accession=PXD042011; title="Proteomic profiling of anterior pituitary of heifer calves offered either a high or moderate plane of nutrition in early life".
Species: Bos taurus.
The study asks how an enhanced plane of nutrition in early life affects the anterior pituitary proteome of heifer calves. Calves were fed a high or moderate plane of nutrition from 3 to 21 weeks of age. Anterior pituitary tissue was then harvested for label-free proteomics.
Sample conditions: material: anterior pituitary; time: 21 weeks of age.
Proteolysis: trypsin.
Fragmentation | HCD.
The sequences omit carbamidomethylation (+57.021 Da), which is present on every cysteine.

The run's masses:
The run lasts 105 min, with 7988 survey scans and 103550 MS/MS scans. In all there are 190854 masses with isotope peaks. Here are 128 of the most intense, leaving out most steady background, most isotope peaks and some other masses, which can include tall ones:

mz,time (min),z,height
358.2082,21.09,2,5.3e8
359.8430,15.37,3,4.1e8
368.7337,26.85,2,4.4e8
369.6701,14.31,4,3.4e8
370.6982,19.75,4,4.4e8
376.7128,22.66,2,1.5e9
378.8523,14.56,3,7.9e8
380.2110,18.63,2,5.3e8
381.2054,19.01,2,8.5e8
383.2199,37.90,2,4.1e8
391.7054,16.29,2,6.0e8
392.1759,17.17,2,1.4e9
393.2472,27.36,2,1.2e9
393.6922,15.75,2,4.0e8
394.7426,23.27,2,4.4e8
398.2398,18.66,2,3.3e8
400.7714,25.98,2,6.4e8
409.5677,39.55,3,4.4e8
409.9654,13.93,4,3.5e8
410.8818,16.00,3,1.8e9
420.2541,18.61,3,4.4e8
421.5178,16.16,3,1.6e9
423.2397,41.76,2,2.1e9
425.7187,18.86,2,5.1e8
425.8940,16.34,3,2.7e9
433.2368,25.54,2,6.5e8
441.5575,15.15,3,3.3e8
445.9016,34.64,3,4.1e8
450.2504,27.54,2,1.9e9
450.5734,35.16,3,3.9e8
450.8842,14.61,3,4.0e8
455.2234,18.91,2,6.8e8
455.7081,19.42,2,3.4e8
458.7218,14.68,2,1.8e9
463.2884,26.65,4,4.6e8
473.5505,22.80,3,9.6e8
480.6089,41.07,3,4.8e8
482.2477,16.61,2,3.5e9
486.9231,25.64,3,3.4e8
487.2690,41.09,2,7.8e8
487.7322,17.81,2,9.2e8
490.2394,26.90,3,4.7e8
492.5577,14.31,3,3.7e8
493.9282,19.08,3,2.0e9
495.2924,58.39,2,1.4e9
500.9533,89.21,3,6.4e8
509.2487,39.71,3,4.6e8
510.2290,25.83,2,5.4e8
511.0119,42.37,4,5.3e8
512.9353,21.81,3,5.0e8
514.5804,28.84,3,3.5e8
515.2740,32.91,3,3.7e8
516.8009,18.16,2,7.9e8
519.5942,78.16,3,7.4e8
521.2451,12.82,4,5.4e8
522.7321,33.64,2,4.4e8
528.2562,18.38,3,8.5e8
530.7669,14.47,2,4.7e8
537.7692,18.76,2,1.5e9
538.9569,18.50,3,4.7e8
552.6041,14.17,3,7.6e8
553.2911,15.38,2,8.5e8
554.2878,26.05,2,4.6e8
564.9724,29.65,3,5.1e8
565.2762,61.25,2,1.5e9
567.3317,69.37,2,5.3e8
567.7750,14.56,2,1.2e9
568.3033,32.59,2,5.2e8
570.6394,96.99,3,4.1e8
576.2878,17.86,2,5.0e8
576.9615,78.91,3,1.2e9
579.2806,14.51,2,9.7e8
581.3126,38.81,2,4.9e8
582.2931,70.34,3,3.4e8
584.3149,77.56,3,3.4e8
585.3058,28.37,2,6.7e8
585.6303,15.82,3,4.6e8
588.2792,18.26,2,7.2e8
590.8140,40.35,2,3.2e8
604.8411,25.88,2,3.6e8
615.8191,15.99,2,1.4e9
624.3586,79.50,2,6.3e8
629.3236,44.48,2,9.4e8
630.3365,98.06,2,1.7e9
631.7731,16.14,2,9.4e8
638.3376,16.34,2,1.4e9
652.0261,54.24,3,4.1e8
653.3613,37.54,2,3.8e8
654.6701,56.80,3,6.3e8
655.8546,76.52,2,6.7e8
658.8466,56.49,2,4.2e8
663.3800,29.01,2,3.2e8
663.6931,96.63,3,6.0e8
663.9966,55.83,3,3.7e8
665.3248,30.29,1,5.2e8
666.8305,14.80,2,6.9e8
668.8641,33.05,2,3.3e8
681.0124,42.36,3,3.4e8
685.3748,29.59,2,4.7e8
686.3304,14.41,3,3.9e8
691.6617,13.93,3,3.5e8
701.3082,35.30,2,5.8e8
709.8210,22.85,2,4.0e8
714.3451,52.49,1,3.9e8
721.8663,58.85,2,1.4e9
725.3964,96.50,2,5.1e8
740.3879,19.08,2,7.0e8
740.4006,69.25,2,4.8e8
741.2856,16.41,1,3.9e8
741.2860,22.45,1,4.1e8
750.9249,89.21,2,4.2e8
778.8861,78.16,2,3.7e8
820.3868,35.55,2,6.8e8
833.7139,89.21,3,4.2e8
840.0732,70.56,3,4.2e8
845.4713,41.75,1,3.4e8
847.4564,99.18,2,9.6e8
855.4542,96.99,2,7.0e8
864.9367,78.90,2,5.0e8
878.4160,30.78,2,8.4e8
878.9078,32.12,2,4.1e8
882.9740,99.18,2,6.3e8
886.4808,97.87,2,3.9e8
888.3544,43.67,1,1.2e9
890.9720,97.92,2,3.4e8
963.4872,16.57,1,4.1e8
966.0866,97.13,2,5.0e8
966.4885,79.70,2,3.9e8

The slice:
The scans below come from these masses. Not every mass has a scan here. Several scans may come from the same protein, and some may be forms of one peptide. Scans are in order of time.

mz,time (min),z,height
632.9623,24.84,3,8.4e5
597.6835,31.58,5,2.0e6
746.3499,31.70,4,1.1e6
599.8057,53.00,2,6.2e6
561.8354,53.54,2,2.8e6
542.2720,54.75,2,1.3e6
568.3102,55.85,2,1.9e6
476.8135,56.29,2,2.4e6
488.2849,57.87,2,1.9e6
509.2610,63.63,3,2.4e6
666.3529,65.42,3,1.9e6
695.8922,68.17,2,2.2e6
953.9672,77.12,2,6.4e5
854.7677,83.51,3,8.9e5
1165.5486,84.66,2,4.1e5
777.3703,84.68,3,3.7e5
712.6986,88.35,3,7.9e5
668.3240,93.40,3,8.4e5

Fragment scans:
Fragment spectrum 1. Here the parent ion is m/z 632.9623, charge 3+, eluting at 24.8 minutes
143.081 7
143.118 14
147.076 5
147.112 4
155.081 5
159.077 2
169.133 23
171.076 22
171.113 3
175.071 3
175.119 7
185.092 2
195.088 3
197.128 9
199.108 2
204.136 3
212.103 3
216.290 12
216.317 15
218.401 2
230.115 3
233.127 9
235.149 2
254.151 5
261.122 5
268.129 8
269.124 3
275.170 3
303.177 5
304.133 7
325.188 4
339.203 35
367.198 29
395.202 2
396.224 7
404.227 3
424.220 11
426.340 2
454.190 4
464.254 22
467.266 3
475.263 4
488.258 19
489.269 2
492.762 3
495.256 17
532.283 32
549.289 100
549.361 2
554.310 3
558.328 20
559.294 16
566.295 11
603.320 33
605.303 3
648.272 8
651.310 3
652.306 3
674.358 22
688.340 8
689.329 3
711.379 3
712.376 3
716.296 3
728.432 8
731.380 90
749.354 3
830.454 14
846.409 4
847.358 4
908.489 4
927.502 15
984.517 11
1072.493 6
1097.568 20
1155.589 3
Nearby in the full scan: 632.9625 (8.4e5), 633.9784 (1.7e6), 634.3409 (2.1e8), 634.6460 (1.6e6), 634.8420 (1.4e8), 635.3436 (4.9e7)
Interpreted peaks: 147.076 = a2, 175.071 = b2, 175.119 = y1, 303.177 = y2, 488.258 = y5, 559.294 = y6, 688.340 = y7, 846.409 = y9, 1072.493 = y11
Assignment: SSPYFKDPESAEAGGAQR, very likely

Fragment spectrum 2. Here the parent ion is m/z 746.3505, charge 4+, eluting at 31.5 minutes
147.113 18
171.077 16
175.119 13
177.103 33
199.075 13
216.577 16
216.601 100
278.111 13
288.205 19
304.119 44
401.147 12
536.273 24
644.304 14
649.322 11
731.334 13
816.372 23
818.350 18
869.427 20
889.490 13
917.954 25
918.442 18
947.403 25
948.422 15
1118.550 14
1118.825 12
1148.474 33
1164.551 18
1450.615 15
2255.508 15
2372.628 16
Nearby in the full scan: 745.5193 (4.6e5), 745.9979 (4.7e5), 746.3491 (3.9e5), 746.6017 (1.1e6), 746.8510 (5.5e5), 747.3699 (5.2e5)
Interpreted peaks: 175.119 = y1, 177.103 = b3-H2O^2, 288.205 = y2, 644.304 = b6, 731.334 = b7, 818.350 = b8, 869.427 = y14^2, 917.954 = y15^2, 947.403 = b9, 1148.474 = b12
Assignment: VDRADSSSEGGSPPTDYVTLHQEHELR, very likely

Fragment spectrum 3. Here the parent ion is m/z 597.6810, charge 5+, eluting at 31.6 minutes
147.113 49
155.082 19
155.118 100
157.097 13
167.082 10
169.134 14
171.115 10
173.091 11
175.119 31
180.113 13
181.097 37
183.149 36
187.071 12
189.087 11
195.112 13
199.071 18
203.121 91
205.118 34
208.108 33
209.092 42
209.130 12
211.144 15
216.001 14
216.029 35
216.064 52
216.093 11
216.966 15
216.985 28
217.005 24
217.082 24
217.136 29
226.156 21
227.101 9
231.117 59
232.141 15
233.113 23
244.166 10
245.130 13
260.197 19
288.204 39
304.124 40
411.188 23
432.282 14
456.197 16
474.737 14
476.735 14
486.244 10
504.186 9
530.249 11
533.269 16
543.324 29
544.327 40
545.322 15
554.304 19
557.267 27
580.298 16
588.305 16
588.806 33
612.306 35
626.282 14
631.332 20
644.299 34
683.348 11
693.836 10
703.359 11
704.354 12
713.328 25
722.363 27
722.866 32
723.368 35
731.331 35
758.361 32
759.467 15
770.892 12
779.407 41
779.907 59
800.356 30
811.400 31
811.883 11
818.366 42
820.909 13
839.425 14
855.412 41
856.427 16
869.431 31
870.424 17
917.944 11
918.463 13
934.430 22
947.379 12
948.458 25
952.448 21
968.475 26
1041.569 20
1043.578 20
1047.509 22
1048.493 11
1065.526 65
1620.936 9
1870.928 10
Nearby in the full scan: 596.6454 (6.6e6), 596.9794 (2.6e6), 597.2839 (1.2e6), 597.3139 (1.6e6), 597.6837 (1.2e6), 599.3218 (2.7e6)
Interpreted peaks: 175.119 = y1, 209.130 = y3^2, 288.204 = y2, 411.188 = PPTD internal, 474.737 = y7^2, 554.304 = y4, 557.267 = b5, 612.306 = y15^3, 626.282 = b6-H2O, 631.332 = y10^2, 644.299 = b6, 683.348 = y5, 704.354 = y11-NH3^2, 713.328 = b7-H2O, 731.331 = b7, 800.356 = b8-H2O, 811.400 = y6, 818.366 = b8, 820.909 = y13^2, 869.431 = y14^2, 917.944 = y15^2, 948.458 = y7
Assignment: VDRADSSSEGGSPPTDYVTLHQEHELR picked at isotope +2, near certain

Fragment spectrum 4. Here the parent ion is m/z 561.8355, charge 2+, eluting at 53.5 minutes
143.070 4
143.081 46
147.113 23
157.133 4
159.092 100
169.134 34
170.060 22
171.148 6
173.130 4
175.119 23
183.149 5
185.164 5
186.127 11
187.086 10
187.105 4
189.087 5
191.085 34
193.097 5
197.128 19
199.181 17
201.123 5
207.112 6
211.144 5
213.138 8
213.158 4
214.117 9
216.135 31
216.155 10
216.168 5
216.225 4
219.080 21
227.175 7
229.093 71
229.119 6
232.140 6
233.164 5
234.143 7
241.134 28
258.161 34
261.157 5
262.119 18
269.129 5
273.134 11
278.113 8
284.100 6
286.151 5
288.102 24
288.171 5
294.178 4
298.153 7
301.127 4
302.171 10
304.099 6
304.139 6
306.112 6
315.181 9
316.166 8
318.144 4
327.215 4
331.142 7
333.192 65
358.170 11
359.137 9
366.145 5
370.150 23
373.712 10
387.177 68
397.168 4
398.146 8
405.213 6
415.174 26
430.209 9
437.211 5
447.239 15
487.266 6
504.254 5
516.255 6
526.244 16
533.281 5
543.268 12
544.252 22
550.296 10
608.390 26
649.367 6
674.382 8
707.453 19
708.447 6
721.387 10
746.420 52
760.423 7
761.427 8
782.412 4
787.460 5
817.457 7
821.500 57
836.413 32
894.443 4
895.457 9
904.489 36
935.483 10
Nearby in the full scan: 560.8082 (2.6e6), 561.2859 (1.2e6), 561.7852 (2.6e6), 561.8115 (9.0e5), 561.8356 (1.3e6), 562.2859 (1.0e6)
Interpreted peaks: 187.105 = y2-H2O, 302.171 = y3, 327.215 = b3, 608.390 = b6, 707.453 = b7, 821.500 = b8
Assignment: RGLPLAVNPVS, very likely

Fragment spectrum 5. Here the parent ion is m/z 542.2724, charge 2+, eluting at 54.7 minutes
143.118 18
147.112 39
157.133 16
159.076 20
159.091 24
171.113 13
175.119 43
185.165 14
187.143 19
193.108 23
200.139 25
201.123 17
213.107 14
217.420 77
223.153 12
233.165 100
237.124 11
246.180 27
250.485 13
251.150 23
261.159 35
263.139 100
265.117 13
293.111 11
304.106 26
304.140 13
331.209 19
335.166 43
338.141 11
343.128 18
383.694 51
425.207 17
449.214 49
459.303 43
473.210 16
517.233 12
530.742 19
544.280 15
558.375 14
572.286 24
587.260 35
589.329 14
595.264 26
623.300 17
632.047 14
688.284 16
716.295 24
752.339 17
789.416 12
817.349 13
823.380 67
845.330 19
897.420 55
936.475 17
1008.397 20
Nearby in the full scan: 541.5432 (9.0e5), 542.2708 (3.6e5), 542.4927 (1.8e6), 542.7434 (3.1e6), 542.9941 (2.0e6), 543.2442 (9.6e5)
Interpreted peaks: 147.112 = y1, 233.165 = a2, 246.180 = y2, 261.159 = b2, 623.300 = y5, 752.339 = y6, 823.380 = y7, 936.475 = y8
Assignment: FLAEDFDVK, near certain

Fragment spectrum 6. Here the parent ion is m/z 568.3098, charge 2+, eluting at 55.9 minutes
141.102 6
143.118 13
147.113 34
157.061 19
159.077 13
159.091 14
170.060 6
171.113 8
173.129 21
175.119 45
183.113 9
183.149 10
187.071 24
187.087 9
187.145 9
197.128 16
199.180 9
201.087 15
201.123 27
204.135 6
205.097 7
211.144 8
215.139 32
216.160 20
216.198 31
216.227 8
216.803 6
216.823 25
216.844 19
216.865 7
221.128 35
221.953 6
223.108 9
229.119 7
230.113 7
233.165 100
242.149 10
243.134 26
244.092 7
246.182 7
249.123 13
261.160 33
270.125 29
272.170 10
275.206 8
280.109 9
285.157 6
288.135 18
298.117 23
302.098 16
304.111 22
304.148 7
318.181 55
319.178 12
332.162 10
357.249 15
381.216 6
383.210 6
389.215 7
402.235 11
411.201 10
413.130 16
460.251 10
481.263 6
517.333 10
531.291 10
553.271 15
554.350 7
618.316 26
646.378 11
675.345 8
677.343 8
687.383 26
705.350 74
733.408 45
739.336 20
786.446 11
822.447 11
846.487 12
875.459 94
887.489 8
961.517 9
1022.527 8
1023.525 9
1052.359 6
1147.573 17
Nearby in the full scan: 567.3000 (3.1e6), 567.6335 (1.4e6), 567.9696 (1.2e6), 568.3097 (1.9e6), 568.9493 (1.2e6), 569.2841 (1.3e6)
Interpreted peaks: 175.119 = y1, 230.113 = SAA internal, 233.165 = a2, 242.149 = AAV internal, 261.160 = b2, 318.181 = b3, 389.215 = y3, 460.251 = y4, 531.291 = y5, 618.316 = y6, 705.350 = y7, 875.459 = y9, 1022.527 = y10, 1023.525 = y10 M+1
Assignment: LFGLSSAAVDR, near certain

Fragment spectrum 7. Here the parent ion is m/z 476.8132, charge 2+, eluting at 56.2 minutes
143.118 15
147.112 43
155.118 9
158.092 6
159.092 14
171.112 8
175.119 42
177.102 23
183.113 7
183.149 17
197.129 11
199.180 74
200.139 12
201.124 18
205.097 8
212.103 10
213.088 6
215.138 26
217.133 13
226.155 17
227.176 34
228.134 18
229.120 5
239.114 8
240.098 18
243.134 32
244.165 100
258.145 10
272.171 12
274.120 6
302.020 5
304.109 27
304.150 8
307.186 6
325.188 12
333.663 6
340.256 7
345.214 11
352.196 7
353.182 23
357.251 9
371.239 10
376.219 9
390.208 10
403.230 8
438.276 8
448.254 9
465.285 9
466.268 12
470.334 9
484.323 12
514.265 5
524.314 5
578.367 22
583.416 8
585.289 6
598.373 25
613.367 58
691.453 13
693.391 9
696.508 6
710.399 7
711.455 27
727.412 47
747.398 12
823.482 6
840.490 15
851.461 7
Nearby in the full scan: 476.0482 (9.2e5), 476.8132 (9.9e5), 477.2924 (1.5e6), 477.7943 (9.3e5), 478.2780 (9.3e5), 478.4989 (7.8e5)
Interpreted peaks: 147.112 = y1, 226.155 = y2-H2O, 239.114 = b2-H2O, 240.098 = b2-NH3, 244.165 = y2, 352.196 = b3-H2O, 353.182 = b3-NH3, 357.251 = y3, 465.285 = b4-H2O, 466.268 = b4-NH3, 470.334 = y4, 578.367 = b5-H2O, 583.416 = y5, 691.453 = b6-H2O, 696.508 = y6
Assignment: QQLLLIPK, near certain

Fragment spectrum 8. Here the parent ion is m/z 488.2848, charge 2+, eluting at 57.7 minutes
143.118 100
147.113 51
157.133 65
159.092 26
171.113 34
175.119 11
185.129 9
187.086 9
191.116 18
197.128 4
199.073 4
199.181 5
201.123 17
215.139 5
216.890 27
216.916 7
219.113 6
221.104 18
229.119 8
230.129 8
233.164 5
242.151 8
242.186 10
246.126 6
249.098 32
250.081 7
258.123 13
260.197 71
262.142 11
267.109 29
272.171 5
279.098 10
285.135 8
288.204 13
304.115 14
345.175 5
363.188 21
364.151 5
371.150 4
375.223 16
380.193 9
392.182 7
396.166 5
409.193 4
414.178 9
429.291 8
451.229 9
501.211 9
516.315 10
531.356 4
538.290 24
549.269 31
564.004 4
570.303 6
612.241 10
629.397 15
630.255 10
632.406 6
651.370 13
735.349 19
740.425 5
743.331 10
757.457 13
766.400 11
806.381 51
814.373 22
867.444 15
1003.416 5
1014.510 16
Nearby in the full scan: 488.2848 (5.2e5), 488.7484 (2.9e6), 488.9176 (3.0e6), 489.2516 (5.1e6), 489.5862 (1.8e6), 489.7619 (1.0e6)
Interpreted peaks: 175.119 = y1, 191.116 = a2, 219.113 = b2, 288.204 = y2, 516.315 = y4, 629.397 = y5, 740.425 = y6-NH3, 757.457 = y6
Assignment: AFQIVELR, very likely

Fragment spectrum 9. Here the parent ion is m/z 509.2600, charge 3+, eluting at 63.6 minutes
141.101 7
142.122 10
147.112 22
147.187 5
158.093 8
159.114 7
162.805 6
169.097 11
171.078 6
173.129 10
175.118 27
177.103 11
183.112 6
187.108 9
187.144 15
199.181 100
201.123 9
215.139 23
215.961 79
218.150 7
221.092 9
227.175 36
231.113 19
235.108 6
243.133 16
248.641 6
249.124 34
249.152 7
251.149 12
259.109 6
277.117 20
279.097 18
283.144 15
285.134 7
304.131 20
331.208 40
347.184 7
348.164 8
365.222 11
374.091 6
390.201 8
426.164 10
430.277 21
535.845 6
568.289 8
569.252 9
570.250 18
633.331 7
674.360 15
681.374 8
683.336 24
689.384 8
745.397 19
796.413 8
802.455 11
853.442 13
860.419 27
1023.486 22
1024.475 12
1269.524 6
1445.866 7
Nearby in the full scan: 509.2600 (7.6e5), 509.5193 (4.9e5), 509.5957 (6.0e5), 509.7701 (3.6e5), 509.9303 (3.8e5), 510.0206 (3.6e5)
Interpreted peaks: 147.112 = y1, 183.112 = y3^2, 199.181 = a2, 201.123 = y2-NH3, 218.150 = y2, 227.175 = b2, 365.222 = y3, 390.201 = LEF internal, 426.164 = FYD internal, 674.360 = y6, 745.397 = y7, 860.419 = y8, 1023.486 = y9
Assignment: LLEFYDATAHFAK, near certain

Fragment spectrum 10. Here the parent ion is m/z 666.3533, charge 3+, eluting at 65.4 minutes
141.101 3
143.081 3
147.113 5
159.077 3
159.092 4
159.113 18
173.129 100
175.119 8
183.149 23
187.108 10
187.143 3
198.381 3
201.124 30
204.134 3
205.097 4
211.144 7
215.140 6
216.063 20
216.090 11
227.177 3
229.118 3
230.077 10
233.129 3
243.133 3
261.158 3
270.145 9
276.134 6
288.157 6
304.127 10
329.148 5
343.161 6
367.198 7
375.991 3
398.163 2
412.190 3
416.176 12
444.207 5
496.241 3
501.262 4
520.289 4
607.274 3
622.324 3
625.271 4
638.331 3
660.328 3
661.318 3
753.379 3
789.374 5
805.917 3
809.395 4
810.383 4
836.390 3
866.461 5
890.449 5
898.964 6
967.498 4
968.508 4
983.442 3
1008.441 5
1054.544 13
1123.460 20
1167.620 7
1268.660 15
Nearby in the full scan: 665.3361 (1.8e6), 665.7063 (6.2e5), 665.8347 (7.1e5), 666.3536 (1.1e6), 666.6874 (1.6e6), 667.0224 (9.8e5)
Interpreted peaks: 147.113 = y1, 159.113 = SV-CO internal, 173.129 = a2, 187.108 = SV internal, 187.143 = IT-CO internal, 201.124 = b2, 215.140 = IT internal, 229.118 = DI internal, 230.077 = ND internal, 270.145 = b3-H2O, 288.157 = b3, 329.148 = VND internal, 343.161 = NDI internal, 367.198 = y3, 416.176 = SVND internal, 444.207 = NDIT internal, 496.241 = y4, 501.262 = b5, 607.274 = y5-H2O, 625.271 = y5, 753.379 = y6, 805.917 = y14^2, 866.461 = y7, 890.449 = y16-NH3^2, 898.964 = y16^2, 967.498 = y8, 968.508 = y8 M+1, 1054.544 = y9, 1167.620 = y10, 1268.660 = y11
Assignment: SLSVNDITLSTLKEEGYK, near certain

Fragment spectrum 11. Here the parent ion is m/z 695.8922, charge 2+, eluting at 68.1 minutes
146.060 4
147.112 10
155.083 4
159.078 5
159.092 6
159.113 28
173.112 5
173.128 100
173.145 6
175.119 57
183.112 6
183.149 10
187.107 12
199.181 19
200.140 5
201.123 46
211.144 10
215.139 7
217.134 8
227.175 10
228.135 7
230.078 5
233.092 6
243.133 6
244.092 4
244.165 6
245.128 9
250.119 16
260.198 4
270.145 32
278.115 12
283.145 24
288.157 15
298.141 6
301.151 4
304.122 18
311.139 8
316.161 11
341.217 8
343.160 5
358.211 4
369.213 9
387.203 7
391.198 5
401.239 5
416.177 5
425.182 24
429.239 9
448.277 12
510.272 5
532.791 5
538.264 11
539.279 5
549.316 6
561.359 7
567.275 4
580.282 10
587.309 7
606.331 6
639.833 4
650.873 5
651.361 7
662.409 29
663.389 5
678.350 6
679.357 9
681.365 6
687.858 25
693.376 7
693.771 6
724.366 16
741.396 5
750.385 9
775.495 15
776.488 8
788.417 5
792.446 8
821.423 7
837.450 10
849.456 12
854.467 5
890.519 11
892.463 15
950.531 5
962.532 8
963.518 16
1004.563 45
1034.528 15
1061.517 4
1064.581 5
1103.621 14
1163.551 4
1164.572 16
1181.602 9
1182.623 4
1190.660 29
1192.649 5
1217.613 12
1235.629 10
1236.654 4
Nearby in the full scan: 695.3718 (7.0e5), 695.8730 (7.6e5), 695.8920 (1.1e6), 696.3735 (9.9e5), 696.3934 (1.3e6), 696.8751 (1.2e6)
Against scan 10, this peptide measures about 606.27 Da lighter. Shared peaks include that scan's b2, b3 and y1. Shifted by that mass: scan 10's y7 to 260.198 (y2 here), y9 to 448.277 (y4 here), y10 to 561.359 (y5 here).
Interpreted peaks: 147.112 = y1, 173.128 = a2, 183.112 = b2-H2O, 201.123 = b2, 260.198 = y2, 270.145 = b3-H2O, 288.157 = b3, 301.151 = SVN internal, 343.160 = NDI internal, 369.213 = b4-H2O, 416.177 = SVND internal, 448.277 = y4, 561.359 = y5, 662.409 = y6, 775.495 = y7, 890.519 = y8, 1004.563 = y9, 1103.621 = y10, 1190.660 = y11
Assignment: SLSVNDITLSTLK, near certain
Likely interfering peptide: LPFAAAQIGNSFR (2+), giving 175.119 = y1, 211.144 = b2, 358.211 = b3, 580.282 = y5, 821.423 = y7, 892.463 = y8, 1181.602 = y11

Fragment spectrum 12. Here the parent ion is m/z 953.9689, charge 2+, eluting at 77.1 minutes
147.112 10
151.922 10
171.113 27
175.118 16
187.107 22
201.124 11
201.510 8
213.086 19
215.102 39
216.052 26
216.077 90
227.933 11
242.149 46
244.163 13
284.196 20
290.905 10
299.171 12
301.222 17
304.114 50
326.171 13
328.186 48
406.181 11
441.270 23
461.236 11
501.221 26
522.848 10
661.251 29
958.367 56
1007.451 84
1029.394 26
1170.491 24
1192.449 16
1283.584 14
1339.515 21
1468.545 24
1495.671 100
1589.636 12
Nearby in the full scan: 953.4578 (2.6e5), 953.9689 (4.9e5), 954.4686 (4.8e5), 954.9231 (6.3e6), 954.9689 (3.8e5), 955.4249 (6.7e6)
Interpreted peaks: 171.113 = b2, 175.118 = y1, 284.196 = b3, 326.171 = PDI internal, 1007.451 = y8, 1283.584 = y10, 1495.671 = y12
Assignment: VAIQPDIYPGNCWAFR, very likely

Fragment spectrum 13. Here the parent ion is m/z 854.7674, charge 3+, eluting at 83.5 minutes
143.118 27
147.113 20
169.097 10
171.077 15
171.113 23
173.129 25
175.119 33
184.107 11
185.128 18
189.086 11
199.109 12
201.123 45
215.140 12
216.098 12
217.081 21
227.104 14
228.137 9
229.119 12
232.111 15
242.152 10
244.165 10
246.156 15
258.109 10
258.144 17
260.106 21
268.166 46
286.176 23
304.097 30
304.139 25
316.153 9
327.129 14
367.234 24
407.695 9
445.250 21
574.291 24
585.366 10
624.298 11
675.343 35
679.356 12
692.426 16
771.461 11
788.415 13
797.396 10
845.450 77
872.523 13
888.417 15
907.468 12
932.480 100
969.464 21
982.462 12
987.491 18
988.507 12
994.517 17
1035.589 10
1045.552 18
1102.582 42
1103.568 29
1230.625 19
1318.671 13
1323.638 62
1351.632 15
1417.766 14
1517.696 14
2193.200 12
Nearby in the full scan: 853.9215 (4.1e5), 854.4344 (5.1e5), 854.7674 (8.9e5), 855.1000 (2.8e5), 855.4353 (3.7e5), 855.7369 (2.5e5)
Interpreted peaks: 175.119 = y1, 216.098 = SGA internal, 232.111 = a2, 246.156 = y2, 258.144 = VSA internal, 260.106 = b2, 445.250 = y4, 574.291 = y5, 675.343 = y6, 788.415 = y7, 845.450 = y8, 888.417 = b8, 932.480 = y9, 969.464 = b9-H2O, 987.491 = b9, 1045.552 = y10, 1102.582 = y11, 1230.625 = y13
Assignment: QMPTSETIVSAVSGAGISGITEAQAR picked at isotope +1, near certain

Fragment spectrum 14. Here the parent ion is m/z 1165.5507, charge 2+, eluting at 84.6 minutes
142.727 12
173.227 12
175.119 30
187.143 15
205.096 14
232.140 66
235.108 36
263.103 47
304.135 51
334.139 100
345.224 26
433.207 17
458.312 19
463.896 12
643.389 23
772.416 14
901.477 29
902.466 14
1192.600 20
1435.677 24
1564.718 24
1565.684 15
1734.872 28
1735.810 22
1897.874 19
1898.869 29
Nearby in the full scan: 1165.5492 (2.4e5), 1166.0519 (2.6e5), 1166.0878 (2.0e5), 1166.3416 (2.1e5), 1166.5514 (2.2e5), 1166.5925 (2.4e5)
Interpreted peaks: 175.119 = y1, 232.140 = y2, 235.108 = a2, 263.103 = b2, 334.139 = b3, 345.224 = y3, 433.207 = b4, 458.312 = y4, 643.389 = y6, 901.477 = y8, 1192.600 = y10, 1435.677 = y12, 1564.718 = y13, 1897.874 = y16, 1898.869 = y16 M+1
Assignment: DFAVYGLENEYQEEGQLLGR, near certain

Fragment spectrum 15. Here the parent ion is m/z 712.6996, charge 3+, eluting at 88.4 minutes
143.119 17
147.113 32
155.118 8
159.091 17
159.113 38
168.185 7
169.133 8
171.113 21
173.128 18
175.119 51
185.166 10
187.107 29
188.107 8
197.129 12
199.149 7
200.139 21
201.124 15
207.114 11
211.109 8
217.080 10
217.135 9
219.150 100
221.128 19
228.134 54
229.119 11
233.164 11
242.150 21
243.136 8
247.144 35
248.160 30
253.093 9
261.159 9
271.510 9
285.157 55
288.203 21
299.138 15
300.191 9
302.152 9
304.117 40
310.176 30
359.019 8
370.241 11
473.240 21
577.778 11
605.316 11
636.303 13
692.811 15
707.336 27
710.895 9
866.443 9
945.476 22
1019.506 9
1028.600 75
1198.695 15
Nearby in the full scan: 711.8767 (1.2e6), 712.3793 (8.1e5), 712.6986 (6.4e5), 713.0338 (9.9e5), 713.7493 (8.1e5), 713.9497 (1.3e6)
Interpreted peaks: 147.113 = y1, 219.150 = a2, 247.144 = b2, 310.176 = y2, 473.240 = y3, 636.303 = y4, 707.336 = y5, 945.476 = y15^2
Assignment: VFSEIDRMPQLLAYYYK, very likely

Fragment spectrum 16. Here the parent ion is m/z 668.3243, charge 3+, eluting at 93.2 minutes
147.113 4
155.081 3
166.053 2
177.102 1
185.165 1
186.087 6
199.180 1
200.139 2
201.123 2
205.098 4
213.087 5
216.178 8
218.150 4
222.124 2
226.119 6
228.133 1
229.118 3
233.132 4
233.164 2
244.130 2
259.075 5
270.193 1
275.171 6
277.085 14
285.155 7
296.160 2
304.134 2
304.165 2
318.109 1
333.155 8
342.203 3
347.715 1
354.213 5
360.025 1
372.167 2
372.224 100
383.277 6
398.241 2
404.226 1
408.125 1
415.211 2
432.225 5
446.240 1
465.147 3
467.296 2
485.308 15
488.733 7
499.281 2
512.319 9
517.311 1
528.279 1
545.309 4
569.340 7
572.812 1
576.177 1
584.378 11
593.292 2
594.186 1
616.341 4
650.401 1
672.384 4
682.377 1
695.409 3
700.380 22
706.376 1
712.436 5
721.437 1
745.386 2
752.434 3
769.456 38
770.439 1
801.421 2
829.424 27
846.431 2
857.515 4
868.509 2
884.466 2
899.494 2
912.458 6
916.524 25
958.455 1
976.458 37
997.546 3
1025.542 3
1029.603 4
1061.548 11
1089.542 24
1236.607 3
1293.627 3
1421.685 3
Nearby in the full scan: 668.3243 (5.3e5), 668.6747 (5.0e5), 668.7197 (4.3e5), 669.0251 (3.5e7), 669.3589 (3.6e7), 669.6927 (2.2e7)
Interpreted peaks: 304.165 = y2, 415.211 = y7-NH3^2, 432.225 = y3, 528.279 = y4-NH3, 545.309 = y4, 616.341 = y5, 745.386 = y6, 829.424 = y7-NH3, 846.431 = y7
Assignment: MDIVHLMETSTEALQER, very likely
Likely interfering peptide: RLLEGMEM[Oxidation]IFGQVIPGAK (3+), giving 147.113 = y1, 218.150 = y2, 270.193 = b2, 275.171 = y3, 372.224 = y4, 383.277 = b3, 485.308 = y5, 512.319 = b4, 569.340 = b5, 584.378 = y6, 700.380 = b6, 712.436 = y7, 769.456 = y8, 916.524 = y9, 976.458 = b8, 1089.542 = b9

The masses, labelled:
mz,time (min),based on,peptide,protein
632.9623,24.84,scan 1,SSPYFKDPESAEAGGAQR,SNX9
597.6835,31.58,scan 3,VDRADSSSEGGSPPTDYVTLHQEHELR picked at isotope +2,SUN1
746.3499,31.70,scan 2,VDRADSSSEGGSPPTDYVTLHQEHELR,SUN1
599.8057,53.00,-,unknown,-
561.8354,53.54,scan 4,RGLPLAVNPVS,DPYD
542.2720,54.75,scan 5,FLAEDFDVK,COG7
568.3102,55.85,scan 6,LFGLSSAAVDR,COG7
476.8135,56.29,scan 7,QQLLLIPK,COG7
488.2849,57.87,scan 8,AFQIVELR,SUN1
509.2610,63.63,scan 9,LLEFYDATAHFAK,COG7
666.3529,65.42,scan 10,SLSVNDITLSTLKEEGYK,DPYD
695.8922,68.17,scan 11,SLSVNDITLSTLK,DPYD
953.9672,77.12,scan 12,VAIQPDIYPGNCWAFR,SUN1
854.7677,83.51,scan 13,QMPTSETIVSAVSGAGISGITEAQAR picked at isotope +1,SUN1
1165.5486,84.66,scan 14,DFAVYGLENEYQEEGQLLGR,SUN1
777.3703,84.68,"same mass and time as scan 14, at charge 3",DFAVYGLENEYQEEGQLLGR,SUN1
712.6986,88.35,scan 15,VFSEIDRMPQLLAYYYK,COG7
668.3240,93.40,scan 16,MDIVHLMETSTEALQER,ANK2

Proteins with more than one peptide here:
- Scans 2, 3, 8, 12, 13 and 14: 5 peptides of Sad1 and UNC84 domain containing 1 (SUN1, A0AAA9TPL0). These scans cover residues 522-548, 687-712, 773-788, 828-847 and 869-876 of its 900 residues.
- Scans 4, 10 and 11: 3 peptides of Dihydropyrimidine dehydrogenase [NADP(+)] (DPYD, Q28007). These scans cover residues 260-277 and 1015-1025 of its 1025 residues.
- Scans 5, 6, 7, 9 and 15: 5 peptides of Conserved oligomeric Golgi complex subunit 7 (COG7, A2VDR8). These scans cover residues 6-14, 210-226, 314-326, 398-408 and 592-599 of its 770 residues.